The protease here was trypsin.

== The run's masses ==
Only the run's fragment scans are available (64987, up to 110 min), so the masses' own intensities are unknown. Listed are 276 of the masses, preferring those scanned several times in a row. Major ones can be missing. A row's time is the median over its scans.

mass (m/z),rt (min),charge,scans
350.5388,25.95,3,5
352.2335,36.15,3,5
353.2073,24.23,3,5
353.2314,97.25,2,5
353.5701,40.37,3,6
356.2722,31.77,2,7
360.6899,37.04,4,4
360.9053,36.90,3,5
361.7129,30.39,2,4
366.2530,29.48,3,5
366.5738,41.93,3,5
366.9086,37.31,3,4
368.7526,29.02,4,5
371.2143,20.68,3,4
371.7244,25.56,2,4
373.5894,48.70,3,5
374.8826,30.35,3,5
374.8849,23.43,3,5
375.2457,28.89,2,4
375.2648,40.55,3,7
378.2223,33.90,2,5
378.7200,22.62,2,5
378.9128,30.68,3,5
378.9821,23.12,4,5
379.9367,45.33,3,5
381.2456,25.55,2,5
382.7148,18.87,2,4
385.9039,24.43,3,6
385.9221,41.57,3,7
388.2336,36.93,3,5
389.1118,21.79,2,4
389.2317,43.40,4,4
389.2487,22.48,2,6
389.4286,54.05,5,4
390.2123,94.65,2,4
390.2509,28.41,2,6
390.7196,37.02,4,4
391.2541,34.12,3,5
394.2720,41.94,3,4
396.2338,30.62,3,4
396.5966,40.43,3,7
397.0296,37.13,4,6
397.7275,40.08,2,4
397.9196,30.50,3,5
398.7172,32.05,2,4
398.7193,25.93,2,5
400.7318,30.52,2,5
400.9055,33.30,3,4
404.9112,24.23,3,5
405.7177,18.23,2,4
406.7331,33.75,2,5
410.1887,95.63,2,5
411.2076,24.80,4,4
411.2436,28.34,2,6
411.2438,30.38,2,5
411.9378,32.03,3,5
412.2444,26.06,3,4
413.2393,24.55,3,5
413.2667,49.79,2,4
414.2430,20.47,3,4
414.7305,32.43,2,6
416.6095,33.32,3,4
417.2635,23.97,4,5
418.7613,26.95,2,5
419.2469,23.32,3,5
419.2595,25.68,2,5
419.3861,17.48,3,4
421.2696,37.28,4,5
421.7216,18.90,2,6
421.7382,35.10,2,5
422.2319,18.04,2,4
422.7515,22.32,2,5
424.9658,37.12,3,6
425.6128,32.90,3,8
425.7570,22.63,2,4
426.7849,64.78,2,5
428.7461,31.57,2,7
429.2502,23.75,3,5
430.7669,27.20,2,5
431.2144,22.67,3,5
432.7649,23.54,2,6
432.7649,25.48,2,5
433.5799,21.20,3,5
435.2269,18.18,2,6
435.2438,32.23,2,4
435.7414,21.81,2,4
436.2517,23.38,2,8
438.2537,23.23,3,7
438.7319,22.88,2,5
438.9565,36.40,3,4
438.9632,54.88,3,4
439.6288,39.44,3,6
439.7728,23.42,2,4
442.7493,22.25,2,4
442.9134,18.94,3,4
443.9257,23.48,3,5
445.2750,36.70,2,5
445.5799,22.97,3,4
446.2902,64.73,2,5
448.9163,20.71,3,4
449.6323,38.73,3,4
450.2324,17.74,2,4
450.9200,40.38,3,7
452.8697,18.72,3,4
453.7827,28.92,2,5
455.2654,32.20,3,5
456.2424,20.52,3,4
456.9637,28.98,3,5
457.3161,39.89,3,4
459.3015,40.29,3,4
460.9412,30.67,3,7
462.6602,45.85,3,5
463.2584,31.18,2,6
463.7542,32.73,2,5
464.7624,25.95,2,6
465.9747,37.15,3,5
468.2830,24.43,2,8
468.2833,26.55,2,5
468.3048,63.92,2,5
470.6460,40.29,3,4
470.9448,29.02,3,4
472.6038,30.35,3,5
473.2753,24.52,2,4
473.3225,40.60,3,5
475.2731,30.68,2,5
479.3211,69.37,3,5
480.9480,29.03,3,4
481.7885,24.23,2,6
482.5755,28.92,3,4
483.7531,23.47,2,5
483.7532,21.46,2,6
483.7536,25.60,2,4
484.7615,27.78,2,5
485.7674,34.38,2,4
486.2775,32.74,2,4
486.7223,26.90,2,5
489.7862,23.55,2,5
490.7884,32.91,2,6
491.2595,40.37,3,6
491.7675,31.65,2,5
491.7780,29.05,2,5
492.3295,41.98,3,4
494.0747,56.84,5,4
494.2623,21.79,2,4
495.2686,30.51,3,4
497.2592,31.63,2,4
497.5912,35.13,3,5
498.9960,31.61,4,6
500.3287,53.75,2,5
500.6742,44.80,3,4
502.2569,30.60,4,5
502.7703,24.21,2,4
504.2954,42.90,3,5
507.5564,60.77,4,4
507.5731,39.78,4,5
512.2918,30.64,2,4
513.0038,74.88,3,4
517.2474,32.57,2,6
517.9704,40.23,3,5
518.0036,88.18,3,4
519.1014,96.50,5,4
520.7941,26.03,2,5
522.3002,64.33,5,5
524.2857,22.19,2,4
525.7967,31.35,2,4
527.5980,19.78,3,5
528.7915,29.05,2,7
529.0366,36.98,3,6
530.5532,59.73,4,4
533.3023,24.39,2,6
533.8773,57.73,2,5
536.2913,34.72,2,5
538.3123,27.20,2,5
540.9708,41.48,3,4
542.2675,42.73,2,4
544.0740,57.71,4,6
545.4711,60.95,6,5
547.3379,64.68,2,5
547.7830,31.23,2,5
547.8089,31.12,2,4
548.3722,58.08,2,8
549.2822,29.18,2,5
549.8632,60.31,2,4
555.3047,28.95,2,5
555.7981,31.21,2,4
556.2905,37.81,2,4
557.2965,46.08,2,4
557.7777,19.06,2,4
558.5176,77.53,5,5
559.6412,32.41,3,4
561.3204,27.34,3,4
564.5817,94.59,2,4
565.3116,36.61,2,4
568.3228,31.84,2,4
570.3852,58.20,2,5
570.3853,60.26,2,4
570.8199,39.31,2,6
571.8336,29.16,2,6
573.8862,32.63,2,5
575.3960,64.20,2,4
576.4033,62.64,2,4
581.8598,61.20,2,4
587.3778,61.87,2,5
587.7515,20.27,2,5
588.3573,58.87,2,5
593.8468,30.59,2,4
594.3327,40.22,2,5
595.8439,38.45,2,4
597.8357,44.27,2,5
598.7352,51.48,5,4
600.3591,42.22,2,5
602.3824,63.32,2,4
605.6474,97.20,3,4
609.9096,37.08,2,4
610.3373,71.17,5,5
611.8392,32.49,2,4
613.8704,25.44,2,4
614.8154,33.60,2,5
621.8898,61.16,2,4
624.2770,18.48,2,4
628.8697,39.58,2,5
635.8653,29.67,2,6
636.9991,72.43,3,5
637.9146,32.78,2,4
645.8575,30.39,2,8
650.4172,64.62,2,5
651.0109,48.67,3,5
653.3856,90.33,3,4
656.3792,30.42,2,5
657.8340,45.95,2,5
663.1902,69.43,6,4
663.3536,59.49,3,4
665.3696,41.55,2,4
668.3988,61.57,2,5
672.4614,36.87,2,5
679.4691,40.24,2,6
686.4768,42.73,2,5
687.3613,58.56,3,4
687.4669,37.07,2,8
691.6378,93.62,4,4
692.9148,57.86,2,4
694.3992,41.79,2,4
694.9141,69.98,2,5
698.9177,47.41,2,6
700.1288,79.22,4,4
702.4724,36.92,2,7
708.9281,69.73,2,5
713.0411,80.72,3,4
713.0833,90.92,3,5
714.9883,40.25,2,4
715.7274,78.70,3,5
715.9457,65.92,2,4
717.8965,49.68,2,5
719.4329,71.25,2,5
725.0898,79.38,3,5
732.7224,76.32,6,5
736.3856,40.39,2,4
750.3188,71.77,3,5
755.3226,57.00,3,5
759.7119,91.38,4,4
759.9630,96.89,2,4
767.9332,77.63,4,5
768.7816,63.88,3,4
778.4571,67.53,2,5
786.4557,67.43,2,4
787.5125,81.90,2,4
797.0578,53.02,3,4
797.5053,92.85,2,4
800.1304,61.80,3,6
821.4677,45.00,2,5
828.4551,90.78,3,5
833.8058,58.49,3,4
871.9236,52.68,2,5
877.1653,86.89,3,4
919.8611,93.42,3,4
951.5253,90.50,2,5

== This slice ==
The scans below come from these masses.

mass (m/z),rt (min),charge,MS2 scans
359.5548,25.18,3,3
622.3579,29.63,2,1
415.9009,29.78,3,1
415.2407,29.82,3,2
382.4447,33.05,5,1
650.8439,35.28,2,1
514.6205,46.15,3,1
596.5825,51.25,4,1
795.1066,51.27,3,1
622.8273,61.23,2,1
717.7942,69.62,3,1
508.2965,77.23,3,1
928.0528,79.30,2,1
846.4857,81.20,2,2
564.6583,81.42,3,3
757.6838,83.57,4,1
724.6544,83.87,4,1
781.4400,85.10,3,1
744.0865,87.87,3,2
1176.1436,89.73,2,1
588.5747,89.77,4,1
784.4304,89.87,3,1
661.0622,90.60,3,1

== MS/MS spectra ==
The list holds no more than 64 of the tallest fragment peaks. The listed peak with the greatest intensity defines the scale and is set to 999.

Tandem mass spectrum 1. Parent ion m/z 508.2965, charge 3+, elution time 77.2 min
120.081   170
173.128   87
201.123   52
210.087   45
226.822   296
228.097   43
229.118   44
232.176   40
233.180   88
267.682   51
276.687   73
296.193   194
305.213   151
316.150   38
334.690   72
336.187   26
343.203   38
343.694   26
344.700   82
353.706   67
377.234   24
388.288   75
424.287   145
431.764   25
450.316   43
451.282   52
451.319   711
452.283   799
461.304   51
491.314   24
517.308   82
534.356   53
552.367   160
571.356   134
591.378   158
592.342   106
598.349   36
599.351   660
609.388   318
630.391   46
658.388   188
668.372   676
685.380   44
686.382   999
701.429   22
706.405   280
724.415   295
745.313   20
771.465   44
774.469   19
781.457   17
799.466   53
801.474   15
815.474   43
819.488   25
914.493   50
Candidates, best first: {"(+304.21)-FFSIDGTK(+304.21)": 0.99}
Fragment annotation: 120.081: imm. F; 173.128: internal SI-CO; 201.123: internal SI; 229.118: internal ID; 267.682: y2-H2O++; 276.687: y2++; 296.193: y3-H2O++; 305.213: tag ion; 316.150: internal SID; 353.706: y4-H2O++; 424.287: a1; 451.319: y1; 452.283: b1; 534.356: y2-H2O; 552.367: y2; 571.356: a2; 591.378: y3-H2O; 599.351: b2; 609.388: y3; 658.388: a3; 668.372: b3-H2O; 686.382: b3; 706.405: y4-H2O; 724.415: y4; 781.457: b4-H2O; 799.466: b4; 819.488: y5-H2O; 914.493: b5

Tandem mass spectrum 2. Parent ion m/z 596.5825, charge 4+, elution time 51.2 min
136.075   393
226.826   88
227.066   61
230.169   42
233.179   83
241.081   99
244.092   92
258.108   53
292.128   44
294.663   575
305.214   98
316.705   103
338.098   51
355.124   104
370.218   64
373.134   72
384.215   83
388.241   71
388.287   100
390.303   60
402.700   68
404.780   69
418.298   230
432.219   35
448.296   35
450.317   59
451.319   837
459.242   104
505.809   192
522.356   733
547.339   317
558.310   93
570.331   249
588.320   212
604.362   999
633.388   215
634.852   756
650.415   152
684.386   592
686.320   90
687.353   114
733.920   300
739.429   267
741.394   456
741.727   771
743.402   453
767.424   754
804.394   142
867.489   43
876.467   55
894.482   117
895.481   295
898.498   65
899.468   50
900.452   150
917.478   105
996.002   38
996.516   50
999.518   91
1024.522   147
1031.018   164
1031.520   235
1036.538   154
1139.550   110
Candidates, best first: {"(+304.21)-AK(+304.21)SDEEVVLTDAEGRR": 0.99}
Fragment annotation: 258.108: internal AEG; 294.663: y5++; 305.214: tag ion; 373.134: internal DAEG; 388.241: y3; 402.700: y7++; 404.780: b2++; 448.296: b3++; 459.242: y8++; 505.809: b4++; 558.310: y10++; 570.331: b5++; 588.320: y5; 634.852: b6++; 684.386: b7++; 686.320: y6-NH3; 687.353: y12++; 733.920: b8++; 804.394: y7; 898.498: b11++; 899.468: y8-H2O; 900.452: y8-NH3; 917.478: y8; 999.518: y9-NH3
Probably co-isolated: (+304.21)-LEGYQEDQAK(+304.21) (3+), giving 451.319: y1; 522.356: y2; 547.339: b2; 604.362: b3; 650.415: y3; 767.424: b4; 894.482: y5; 895.481: b5; 1024.522: b6; 1139.550: b7

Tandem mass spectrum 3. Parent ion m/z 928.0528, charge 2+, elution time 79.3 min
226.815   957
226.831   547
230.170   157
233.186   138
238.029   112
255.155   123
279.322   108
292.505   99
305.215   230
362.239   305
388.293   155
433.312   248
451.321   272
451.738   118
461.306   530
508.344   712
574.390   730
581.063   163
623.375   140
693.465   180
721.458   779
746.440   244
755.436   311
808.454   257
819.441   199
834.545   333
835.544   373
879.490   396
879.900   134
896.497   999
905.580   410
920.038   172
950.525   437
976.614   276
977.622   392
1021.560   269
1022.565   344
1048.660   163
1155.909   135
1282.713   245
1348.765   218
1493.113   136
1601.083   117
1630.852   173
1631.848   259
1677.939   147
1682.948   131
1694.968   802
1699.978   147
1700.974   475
Candidates, best first: {"(+304.21)-GVIFIAAAANDGK(+304.21)": 0.99}
Fragment annotation: 305.215: tag ion; 362.239: b1; 433.312: a2; 451.321: y1; 461.306: b2; 508.344: y2; 574.390: b3; 623.375: y3; 693.465: a4; 721.458: b4; 808.454: y5; 834.545: b5; 879.490: y6; 905.580: b6; 950.525: y7; 976.614: b7; 1021.560: y8; 1022.565: y8 isotope

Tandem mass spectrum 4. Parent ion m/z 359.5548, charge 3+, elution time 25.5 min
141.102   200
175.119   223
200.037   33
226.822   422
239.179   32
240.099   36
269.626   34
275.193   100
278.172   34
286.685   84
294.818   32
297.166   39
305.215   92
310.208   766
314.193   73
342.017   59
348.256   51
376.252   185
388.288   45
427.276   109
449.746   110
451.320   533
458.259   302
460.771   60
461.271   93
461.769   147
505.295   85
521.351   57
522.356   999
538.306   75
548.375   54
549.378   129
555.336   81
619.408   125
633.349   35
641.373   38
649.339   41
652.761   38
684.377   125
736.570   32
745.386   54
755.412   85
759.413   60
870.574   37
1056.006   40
Candidates, best first: no confident match

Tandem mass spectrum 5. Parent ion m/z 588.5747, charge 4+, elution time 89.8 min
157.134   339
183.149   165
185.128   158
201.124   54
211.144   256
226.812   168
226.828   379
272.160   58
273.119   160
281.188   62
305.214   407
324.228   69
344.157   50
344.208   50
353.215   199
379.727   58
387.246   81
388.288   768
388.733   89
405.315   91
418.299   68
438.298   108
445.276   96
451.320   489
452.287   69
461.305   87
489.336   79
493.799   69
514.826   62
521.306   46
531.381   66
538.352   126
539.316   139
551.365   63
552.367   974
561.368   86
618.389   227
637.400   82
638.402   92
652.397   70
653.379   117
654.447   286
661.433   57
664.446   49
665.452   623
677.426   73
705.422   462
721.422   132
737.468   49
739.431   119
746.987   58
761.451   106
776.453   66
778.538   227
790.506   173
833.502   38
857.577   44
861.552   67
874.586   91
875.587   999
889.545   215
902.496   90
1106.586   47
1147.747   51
Candidates, best first: {"(+304.21)-FSLSYFGPPIGDLDSK(+304.21)": 0.90}
Fragment annotation: 305.214: tag ion; 451.320: y1; 452.287: b1; 521.306: b2-H2O; 538.352: y2; 539.316: b2; 652.397: b3; 653.379: y3; 721.422: b4-H2O; 739.431: b4; 902.496: b5; 1106.586: b7

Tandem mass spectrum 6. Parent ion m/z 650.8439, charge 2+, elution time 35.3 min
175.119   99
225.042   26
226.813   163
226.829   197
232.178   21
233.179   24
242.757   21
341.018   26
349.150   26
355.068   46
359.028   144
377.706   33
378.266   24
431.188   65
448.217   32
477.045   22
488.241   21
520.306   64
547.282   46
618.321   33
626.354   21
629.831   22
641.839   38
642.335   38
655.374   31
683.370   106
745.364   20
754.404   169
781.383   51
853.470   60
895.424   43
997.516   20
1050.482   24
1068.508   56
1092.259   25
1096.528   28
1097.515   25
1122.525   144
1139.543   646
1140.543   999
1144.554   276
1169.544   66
Candidates, best first: {"(+304.21)-TNYAVSGER": 0.99}
Fragment annotation: 175.119: y1; 349.150: internal NYA; 378.266: a1; 431.188: y4-NH3; 448.217: y4; 520.306: b2; 547.282: y5; 618.321: y6; 641.839: parent-H2O++; 642.335: parent-NH3++; 655.374: a3; 683.370: b3; 754.404: b4; 781.383: y7; 853.470: b5; 895.424: y8; 997.516: b7

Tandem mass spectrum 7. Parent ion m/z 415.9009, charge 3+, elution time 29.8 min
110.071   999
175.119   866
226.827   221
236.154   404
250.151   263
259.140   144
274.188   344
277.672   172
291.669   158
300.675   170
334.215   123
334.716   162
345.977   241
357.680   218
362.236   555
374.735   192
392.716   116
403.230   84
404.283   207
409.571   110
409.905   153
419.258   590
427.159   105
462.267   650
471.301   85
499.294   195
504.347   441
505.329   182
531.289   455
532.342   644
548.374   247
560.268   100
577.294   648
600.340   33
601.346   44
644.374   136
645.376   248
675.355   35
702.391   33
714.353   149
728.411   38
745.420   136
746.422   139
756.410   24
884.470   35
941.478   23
Candidates, best first: {"(+304.21)-GGIHN(+0.98)SVTR": 0.99}
Fragment annotation: 110.071: imm. H; 175.119: y1; 259.140: y2-NH3; 357.680: y6++; 362.236: b1; 392.716: b5++; 419.258: b2; 462.267: y4; 504.347: a3; 532.342: b3; 560.268: y5-NH3; 577.294: y5; 714.353: y6

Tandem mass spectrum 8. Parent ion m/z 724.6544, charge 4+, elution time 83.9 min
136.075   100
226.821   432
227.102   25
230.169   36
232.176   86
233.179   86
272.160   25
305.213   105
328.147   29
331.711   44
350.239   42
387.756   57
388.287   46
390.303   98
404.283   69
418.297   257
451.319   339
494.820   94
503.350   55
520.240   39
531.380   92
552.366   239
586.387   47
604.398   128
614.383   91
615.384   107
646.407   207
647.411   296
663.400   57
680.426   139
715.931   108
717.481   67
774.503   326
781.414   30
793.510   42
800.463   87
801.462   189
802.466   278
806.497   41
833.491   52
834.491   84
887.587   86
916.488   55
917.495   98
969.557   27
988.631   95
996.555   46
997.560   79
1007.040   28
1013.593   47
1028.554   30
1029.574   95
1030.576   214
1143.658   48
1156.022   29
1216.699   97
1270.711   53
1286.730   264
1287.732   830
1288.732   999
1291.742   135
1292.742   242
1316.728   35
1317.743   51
Candidates, best first: {"(+304.21)-VVTLGITPSYPETGYGYIQTK(+304.21)": 0.99}
Fragment annotation: 136.075: imm. Y; 272.160: internal TLG; 305.213: tag ion; 328.147: internal PET; 331.711: y3-H2O++; 404.283: b1; 451.319: y1; 503.350: b2; 552.366: y2; 586.387: b3-H2O; 604.398: b3; 663.400: y3-NH3; 680.426: y3; 717.481: b4; 774.503: b5; 793.510: y4; 887.587: b6; 988.631: b7; 1013.593: y6

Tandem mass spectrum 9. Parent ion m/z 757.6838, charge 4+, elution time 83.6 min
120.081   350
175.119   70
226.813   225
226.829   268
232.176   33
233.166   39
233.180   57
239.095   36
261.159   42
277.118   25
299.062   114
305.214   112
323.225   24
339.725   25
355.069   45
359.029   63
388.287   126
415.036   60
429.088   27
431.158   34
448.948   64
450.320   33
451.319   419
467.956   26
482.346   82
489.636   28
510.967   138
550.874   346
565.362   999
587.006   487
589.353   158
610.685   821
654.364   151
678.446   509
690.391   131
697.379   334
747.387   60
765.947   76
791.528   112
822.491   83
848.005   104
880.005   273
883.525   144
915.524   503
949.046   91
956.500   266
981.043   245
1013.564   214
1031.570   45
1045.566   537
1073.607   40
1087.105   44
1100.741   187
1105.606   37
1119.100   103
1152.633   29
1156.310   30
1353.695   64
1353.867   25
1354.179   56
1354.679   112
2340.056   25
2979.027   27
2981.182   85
Candidates, best first: {"(+304.21)-K(+304.21)IIHPM(+15.99)GEIDAMEFLINK(+304.21)": 0.99}
Fragment annotation: 120.081: imm. F; 233.166: internal FL-CO; 261.159: internal FL; 277.118: internal EF; 305.214: tag ion; 339.725: y3++; 431.158: internal PM(+15.99)GE; 448.948: b6+++; 451.319: y1; 467.956: b7+++; 482.346: b3++; 510.967: b8+++; 550.874: b4++; 565.362: y2; 587.006: b10+++; 610.685: b11+++; 654.364: b12+++; 678.446: y3; 697.379: b13+++; 765.947: b8++; 791.528: y4; 822.491: b9++; 880.005: b10++; 915.524: b11++; 981.043: b12++; 1045.566: b13++; 1100.741: b4; 1119.100: b14++

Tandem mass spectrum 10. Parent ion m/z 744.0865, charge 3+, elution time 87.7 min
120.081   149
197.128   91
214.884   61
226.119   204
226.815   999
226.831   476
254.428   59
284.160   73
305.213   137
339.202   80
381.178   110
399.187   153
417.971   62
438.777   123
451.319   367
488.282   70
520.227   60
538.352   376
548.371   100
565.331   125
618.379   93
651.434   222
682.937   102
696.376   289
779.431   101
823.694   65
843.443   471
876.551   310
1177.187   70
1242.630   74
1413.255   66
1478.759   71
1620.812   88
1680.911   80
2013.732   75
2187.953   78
Candidates, best first: {"(+304.21)-M(+15.99)LMFPVSDLPQLSK(+304.21)": 0.98}
Fragment annotation: 120.081: imm. F; 284.160: internal PVS; 305.213: tag ion; 339.202: internal LPQ; 399.187: internal PVSD; 438.777: y5++; 451.319: y1; 538.352: y2; 565.331: b2; 651.434: y3; 696.376: b3; 843.443: b4; 876.551: y5

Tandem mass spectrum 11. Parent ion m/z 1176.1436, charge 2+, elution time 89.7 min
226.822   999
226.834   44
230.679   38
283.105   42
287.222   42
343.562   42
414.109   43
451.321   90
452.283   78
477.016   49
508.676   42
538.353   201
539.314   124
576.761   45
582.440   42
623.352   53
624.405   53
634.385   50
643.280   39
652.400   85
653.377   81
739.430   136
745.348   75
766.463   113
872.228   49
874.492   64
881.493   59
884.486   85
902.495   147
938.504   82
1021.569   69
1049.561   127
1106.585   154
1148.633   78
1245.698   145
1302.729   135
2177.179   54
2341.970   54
The same neutral mass as scan 5, in a different charge state and at about the same time. Recurring here: scan 5's b2, b3, b4, b5, b7, y1, y2 and y3.
Candidates, best first: {"(+304.21)-FSLSYFGPPIGDLDSK(+304.21)": 0.99}
Fragment annotation: 451.321: y1; 452.283: b1; 538.353: y2; 539.314: b2; 623.352: y9++; 624.405: a3; 634.385: b3-H2O; 652.400: b3; 653.377: y3; 739.430: b4; 766.463: y4; 881.493: y5; 884.486: b5-H2O; 902.495: b5; 938.504: y6; 1021.569: a6; 1049.561: b6; 1106.585: b7; 1245.698: y9; 1302.729: y10

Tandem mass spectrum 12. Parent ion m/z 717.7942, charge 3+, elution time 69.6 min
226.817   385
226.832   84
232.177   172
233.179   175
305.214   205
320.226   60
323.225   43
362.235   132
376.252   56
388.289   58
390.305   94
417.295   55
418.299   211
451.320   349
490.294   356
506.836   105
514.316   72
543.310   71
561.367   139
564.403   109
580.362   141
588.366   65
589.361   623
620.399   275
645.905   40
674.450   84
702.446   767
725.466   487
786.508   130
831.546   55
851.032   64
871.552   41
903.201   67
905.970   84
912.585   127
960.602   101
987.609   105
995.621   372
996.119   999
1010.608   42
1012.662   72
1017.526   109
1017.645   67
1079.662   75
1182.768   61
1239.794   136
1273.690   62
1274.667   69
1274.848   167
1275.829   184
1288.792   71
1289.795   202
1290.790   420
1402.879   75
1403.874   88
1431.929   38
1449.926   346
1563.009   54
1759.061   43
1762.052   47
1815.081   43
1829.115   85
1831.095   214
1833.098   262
Candidates, best first: {"(+304.21)-GQVLPIGGLK(+304.21)EK(+304.21)": 0.99}
Fragment annotation: 305.214: tag ion; 362.235: b1; 451.320: y1; 490.294: b2; 506.836: y3++; 561.367: a3; 580.362: y2; 589.361: b3; 620.399: y6++; 674.450: a4; 702.446: b4; 725.466: y8++; 786.508: b10++; 831.546: y10++; 851.032: b11++; 912.585: b6; 1012.662: y3; 1182.768: y5; 1239.794: y6; 1449.926: y8; 1563.009: y9

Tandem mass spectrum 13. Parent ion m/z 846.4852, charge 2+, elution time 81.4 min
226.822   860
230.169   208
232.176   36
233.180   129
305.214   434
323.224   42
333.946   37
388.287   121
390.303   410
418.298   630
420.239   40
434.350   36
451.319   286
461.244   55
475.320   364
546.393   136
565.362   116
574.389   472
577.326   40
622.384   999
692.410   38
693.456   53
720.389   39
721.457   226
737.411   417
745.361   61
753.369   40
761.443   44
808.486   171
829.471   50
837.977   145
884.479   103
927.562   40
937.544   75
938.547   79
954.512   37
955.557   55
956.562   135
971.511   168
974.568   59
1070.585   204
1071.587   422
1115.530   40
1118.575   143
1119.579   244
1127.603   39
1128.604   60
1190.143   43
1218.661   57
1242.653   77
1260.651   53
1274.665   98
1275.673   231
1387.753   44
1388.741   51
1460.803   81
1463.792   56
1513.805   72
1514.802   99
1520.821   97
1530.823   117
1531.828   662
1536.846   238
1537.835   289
Candidates, best first: {"(+304.21)-IGVFSFN(+0.98)GNK(+304.21)": 0.99}
Fragment annotation: 305.214: tag ion; 390.303: a1; 418.298: b1; 451.319: y1; 475.320: b2; 546.393: a3; 565.362: y2; 574.389: b3; 622.384: y3; 720.389: y4-NH3; 721.457: b4; 737.411: y4; 808.486: b5; 837.977: parent-NH3++; 884.479: y5; 927.562: a6; 937.544: b6-H2O; 938.547: b6-H2O isotope; 955.557: b6; 971.511: y6; 1070.585: b7; 1118.575: y7; 1127.603: b8; 1274.665: y9

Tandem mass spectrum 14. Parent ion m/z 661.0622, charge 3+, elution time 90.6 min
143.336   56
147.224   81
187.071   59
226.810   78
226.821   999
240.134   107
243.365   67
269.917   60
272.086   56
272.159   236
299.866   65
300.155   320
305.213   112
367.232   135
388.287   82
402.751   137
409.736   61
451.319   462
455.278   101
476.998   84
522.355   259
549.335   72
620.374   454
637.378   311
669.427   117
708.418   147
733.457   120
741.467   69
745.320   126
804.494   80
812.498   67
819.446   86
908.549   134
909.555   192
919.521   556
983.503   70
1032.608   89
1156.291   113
Candidates, best first: {"(+304.21)-MIAIADILQAGEK(+304.21)": 0.99}
Fragment annotation: 300.155: internal IAD; 305.213: tag ion; 409.736: y5-H2O++; 451.319: y1; 549.335: b2; 620.374: b3; 637.378: y3; 708.418: y4; 733.457: b4; 804.494: b5; 819.446: y5-NH3; 919.521: b6; 1032.608: b7

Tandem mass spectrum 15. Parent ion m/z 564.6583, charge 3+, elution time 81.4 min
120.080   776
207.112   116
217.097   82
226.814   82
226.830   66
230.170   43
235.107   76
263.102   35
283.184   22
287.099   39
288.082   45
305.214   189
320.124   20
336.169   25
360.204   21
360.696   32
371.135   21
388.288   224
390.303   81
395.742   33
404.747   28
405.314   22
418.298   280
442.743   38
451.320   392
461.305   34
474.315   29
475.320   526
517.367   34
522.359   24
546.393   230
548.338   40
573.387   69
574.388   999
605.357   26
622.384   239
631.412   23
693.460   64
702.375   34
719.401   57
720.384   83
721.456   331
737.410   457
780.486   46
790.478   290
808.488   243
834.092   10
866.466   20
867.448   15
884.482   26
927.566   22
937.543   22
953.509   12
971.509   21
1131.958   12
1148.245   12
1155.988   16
The same neutral mass as scan 13, in a different charge state and at about the same time. The peaks in common include scan 13's b3, b4, b5, y1, y3, y4, y5 and y6.
Candidates, best first: {"(+304.21)-IGVFSFN(+0.98)GNK(+304.21)": 0.99}
Fragment annotation: 120.080: imm. F; 207.112: internal FS-CO; 217.097: internal FS-H2O; 235.107: internal FS; 263.102: internal FN(+0.98); 283.184: y2++; 287.099: internal N(+0.98)GN; 305.214: tag ion; 320.124: internal FN(+0.98)G; 360.696: y4-NH3++; 390.303: a1; 418.298: b1; 442.743: y5++; 451.320: y1; 475.320: b2; 546.393: a3; 548.338: y2-NH3; 574.388: b3; 605.357: y3-NH3; 622.384: y3; 693.460: a4; 719.401: y4-H2O; 720.384: y4-NH3; 721.456: b4; 737.410: y4; 790.478: b5-H2O; 808.488: b5; 867.448: y5-NH3; 884.482: y5; 937.543: b6-H2O; 953.509: y6-H2O; 971.509: y6

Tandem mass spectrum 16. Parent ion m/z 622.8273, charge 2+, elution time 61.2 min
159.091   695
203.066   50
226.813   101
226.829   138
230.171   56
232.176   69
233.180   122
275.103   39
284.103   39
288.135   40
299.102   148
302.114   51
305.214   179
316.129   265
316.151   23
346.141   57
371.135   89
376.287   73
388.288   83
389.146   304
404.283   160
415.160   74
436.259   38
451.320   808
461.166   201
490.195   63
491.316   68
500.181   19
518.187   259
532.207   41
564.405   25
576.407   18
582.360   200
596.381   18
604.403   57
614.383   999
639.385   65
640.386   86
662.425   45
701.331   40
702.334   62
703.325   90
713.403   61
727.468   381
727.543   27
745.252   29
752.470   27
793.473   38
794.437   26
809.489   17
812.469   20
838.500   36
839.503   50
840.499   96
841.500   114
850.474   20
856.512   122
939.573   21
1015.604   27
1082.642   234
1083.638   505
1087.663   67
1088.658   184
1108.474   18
Candidates, best first: {"SDWEIYK(+304.21)": 0.98}
Fragment annotation: 159.091: imm. W; 203.066: b2; 288.135: internal WE-CO; 302.114: internal DW; 305.214: tag ion; 316.129: internal WE; 371.135: b3-H2O; 389.146: b3; 451.320: y1; 490.195: a4; 500.181: b4-H2O; 518.187: b4; 614.383: y2; 727.468: y3; 838.500: y4-H2O; 856.512: y4

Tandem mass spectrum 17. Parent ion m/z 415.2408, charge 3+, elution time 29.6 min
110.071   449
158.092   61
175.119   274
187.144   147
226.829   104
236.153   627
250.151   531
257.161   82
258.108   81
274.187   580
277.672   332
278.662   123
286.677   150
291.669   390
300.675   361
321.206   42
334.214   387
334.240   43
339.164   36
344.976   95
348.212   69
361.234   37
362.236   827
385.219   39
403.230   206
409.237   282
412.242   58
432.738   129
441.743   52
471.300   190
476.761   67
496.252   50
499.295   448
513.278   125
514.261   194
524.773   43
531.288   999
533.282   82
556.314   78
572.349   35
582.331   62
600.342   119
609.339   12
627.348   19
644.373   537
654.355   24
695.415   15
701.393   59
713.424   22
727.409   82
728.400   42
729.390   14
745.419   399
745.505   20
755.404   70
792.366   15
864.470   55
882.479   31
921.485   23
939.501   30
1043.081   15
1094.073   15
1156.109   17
Candidates, best first: {"(+304.21)-GHTIQEVR": 0.99}
Fragment annotation: 110.071: imm. H; 158.092: y1-NH3; 175.119: y1; 250.151: b2++; 257.161: y2-NH3; 258.108: internal QE; 274.187: y2; 291.669: b3-H2O++; 300.675: b3++; 334.240: a1; 348.212: b4-H2O++; 362.236: b1; 385.219: y3-H2O; 403.230: y3; 409.237: parent-H2O+++; 412.242: b5-H2O++; 432.738: y7-H2O++; 441.743: y7++; 471.300: a2; 476.761: b6-H2O++; 499.295: b2; 513.278: y4-H2O; 514.261: y4-NH3; 531.288: y4; 572.349: a3; 582.331: b3-H2O; 600.342: b3; 627.348: y5-NH3; 644.373: y5; 695.415: b4-H2O; 713.424: b4; 727.409: y6-H2O; 728.400: y6-NH3; 745.419: y6; 864.470: y7-H2O; 882.479: y7

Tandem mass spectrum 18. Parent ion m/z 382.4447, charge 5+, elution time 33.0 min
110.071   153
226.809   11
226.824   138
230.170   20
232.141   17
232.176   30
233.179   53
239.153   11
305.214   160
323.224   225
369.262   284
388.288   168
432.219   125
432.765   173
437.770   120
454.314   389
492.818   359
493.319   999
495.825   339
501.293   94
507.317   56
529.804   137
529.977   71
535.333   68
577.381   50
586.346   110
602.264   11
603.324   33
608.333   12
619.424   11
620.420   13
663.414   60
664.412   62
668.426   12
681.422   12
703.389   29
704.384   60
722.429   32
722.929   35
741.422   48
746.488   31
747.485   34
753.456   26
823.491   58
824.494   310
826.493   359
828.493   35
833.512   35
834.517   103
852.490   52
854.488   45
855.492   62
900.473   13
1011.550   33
Candidates, best first: {"(+304.21)-K(+304.21)LGHK(+304.21)QER": 0.85}
Fragment annotation: 110.071: imm. H; 305.214: tag ion; 369.262: b1++; 432.219: y3; 432.765: y4++; 454.314: b3++; 501.293: y5++; 529.804: y6++; 586.346: y7++

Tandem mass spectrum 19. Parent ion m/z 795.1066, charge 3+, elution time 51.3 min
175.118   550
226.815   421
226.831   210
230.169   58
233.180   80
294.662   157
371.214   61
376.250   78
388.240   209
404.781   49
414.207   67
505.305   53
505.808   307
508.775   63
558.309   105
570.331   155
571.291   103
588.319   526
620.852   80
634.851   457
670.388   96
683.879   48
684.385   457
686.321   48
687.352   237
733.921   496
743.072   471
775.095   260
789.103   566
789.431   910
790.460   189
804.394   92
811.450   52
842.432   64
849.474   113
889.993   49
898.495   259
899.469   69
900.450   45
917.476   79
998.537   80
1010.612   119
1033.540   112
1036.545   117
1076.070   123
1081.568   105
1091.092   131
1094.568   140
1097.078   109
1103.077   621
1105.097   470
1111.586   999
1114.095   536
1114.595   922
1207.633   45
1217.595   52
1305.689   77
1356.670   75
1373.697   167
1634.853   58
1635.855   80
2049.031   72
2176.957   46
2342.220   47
The same neutral mass as scan 2, in a different charge state and at about the same time. The peaks in common include that scan's b11++, y3, y5, y5++, y7, y8, y10++ and y12++.
Candidates, best first: {"(+304.21)-AK(+304.21)SDEEVVLTDAEGRR": 0.99}
Fragment annotation: 175.118: y1; 294.662: y5++; 371.214: y3-NH3; 376.250: b1; 388.240: y3; 404.781: b2++; 414.207: internal AEGR; 505.808: b4++; 508.775: y9++; 558.309: y10++; 570.331: b5++; 571.291: y5-NH3; 588.319: y5; 634.851: b6++; 684.385: b7++; 686.321: y6-NH3; 687.352: y12++; 733.921: b8++; 789.103: parent-H2O+++; 789.431: parent-NH3+++; 790.460: b9++; 804.394: y7; 898.495: b11++; 899.469: y8-H2O; 900.450: y8-NH3; 917.476: y8; 998.537: b13++; 1010.612: b4; 1105.097: b15++; 1356.670: y12-NH3; 1373.697: y12

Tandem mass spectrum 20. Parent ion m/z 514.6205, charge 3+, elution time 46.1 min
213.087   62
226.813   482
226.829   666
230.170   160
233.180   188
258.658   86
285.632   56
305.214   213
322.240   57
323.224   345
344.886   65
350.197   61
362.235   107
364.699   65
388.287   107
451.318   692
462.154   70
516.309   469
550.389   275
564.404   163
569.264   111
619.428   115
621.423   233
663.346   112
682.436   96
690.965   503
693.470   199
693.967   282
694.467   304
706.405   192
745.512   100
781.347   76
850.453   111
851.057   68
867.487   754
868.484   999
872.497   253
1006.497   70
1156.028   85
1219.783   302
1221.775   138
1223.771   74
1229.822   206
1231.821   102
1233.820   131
Candidates, best first: {"(+304.21)-GPGM(+15.99)EEGLK(+304.21)": 0.99}
Fragment annotation: 305.214: tag ion; 362.235: b1; 451.318: y1; 516.309: b3; 564.404: y2; 621.423: y3; 663.346: b4

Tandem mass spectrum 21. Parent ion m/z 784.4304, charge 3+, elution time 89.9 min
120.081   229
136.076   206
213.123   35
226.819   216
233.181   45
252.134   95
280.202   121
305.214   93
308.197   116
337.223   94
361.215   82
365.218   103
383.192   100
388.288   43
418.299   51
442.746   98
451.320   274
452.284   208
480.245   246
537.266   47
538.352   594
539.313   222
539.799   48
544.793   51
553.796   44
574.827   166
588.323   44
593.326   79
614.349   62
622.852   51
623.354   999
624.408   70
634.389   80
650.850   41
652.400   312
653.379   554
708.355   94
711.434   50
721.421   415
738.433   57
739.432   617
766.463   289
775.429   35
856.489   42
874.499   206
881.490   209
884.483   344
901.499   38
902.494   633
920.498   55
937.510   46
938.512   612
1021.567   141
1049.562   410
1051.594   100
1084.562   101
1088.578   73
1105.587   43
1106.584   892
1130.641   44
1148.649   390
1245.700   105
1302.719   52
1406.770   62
Same neutral mass as scan 5, at another charge and at about the same time. Recurring here: that scan's b2, b3, b4, b5, b7, y1, y2 and y3.
Candidates, best first: {"(+304.21)-FSLSYFGPPIGDLDSK(+304.21)": 0.99}
Fragment annotation: 120.081: imm. F; 136.076: imm. Y; 252.134: internal GPP; 305.214: tag ion; 308.197: internal PPI; 365.218: internal GPPI; 383.192: internal PIGD; 451.320: y1; 452.284: b1; 480.245: internal PPIGD; 538.352: y2; 539.313: b2; 574.827: y8++; 593.326: internal PPIGDL; 614.349: y9-H2O++; 623.354: y9++; 624.408: a3; 634.389: b3-H2O; 652.400: b3; 653.379: y3; 711.434: a4; 721.421: b4-H2O; 739.432: b4; 766.463: y4; 874.499: a5; 881.490: y5; 884.483: b5-H2O; 902.494: b5; 920.498: y6-H2O; 938.512: y6; 1021.567: a6; 1049.562: b6; 1051.594: y7; 1088.578: b7-H2O; 1106.584: b7; 1130.641: y8-H2O; 1148.649: y8; 1245.700: y9; 1302.719: y10

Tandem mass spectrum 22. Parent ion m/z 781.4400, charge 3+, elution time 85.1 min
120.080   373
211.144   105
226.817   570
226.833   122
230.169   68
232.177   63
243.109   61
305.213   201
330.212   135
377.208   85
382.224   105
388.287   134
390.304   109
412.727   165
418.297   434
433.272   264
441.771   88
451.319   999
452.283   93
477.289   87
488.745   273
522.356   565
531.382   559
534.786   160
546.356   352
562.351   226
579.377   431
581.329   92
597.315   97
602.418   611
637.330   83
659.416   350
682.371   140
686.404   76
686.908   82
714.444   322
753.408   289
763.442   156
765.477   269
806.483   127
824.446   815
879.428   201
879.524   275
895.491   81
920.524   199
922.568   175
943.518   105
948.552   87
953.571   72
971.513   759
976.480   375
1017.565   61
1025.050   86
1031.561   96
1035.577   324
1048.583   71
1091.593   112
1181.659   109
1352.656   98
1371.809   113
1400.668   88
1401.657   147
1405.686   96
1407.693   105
Candidates, best first: {"(+304.21)-FETAAFPIIQNFHAK(+304.21)": 0.99}
Fragment annotation: 120.080: imm. F; 305.213: tag ion; 330.212: y3++; 451.319: y1; 452.283: b1; 522.356: y2; 581.329: b2; 659.416: y3; 682.371: b3; 686.404: y9++; 686.908: y9++ isotope; 753.408: b4; 806.483: y4; 824.446: b5; 920.524: y5; 943.518: a6; 971.513: b6; 1031.561: y6-NH3; 1048.583: y6; 1181.659: b8; 1371.809: y9
Probably co-isolated: (+304.21)-QIPAPAALFGYSHLYGGVPGGQAEYVR (4+), giving 546.356: b2; 637.330: y5; 714.444: b4; 879.428: y8; 953.571: b7; 976.480: y9; 1352.656: y13

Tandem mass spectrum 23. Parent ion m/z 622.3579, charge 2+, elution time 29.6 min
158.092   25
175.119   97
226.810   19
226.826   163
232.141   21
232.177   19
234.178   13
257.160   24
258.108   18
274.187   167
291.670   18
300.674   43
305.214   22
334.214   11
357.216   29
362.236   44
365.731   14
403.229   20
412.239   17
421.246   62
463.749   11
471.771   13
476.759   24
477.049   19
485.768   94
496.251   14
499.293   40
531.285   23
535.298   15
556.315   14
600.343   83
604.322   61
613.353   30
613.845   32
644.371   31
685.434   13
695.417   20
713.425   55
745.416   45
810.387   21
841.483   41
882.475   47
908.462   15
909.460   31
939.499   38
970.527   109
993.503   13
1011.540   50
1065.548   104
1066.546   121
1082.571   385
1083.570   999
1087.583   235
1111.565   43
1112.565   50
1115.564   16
Same neutral mass as scan 17, in a different charge state and at about the same time. Recurring here: that scan's b4, y1, y2, y3, y4, y5, y6 and y7.
Candidates, best first: {"(+304.21)-GHTIQEVR": 0.99}
Fragment annotation: 158.092: y1-NH3; 175.119: y1; 257.160: y2-NH3; 274.187: y2; 305.214: tag ion; 357.216: b4++; 362.236: b1; 403.229: y3; 412.239: b5-H2O++; 421.246: b5++; 476.759: b6-H2O++; 485.768: b6++; 499.293: b2; 531.285: y4; 535.298: b7++; 600.343: b3; 613.353: parent-H2O++; 613.845: parent-NH3++; 644.371: y5; 685.434: a4; 695.417: b4-H2O; 713.425: b4; 745.416: y6; 841.483: b5; 882.475: y7; 970.527: b6

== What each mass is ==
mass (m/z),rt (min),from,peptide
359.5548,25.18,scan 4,not assigned
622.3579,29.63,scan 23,(+304.21)-GHTIQEVR
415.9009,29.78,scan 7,(+304.21)-GGIHN(+0.98)SVTR
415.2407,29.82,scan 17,(+304.21)-GHTIQEVR
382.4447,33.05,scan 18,(+304.21)-K(+304.21)LGHK(+304.21)QER
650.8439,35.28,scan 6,(+304.21)-TNYAVSGER
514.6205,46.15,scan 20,(+304.21)-GPGM(+15.99)EEGLK(+304.21)
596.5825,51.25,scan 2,(+304.21)-AK(+304.21)SDEEVVLTDAEGRR
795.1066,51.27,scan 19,(+304.21)-AK(+304.21)SDEEVVLTDAEGRR
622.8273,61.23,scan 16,SDWEIYK(+304.21)
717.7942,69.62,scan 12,(+304.21)-GQVLPIGGLK(+304.21)EK(+304.21)
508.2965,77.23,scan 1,(+304.21)-FFSIDGTK(+304.21)
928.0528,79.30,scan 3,(+304.21)-GVIFIAAAANDGK(+304.21)
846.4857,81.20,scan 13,(+304.21)-IGVFSFN(+0.98)GNK(+304.21)
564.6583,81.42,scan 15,(+304.21)-IGVFSFN(+0.98)GNK(+304.21)
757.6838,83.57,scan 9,(+304.21)-K(+304.21)IIHPM(+15.99)GEIDAMEFLINK(+304.21)
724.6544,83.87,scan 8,(+304.21)-VVTLGITPSYPETGYGYIQTK(+304.21)
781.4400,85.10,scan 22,(+304.21)-FETAAFPIIQNFHAK(+304.21)
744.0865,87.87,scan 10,(+304.21)-M(+15.99)LMFPVSDLPQLSK(+304.21)
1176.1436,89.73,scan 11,(+304.21)-FSLSYFGPPIGDLDSK(+304.21)
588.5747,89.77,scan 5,(+304.21)-FSLSYFGPPIGDLDSK(+304.21)
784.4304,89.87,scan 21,(+304.21)-FSLSYFGPPIGDLDSK(+304.21)
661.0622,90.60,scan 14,(+304.21)-MIAIADILQAGEK(+304.21)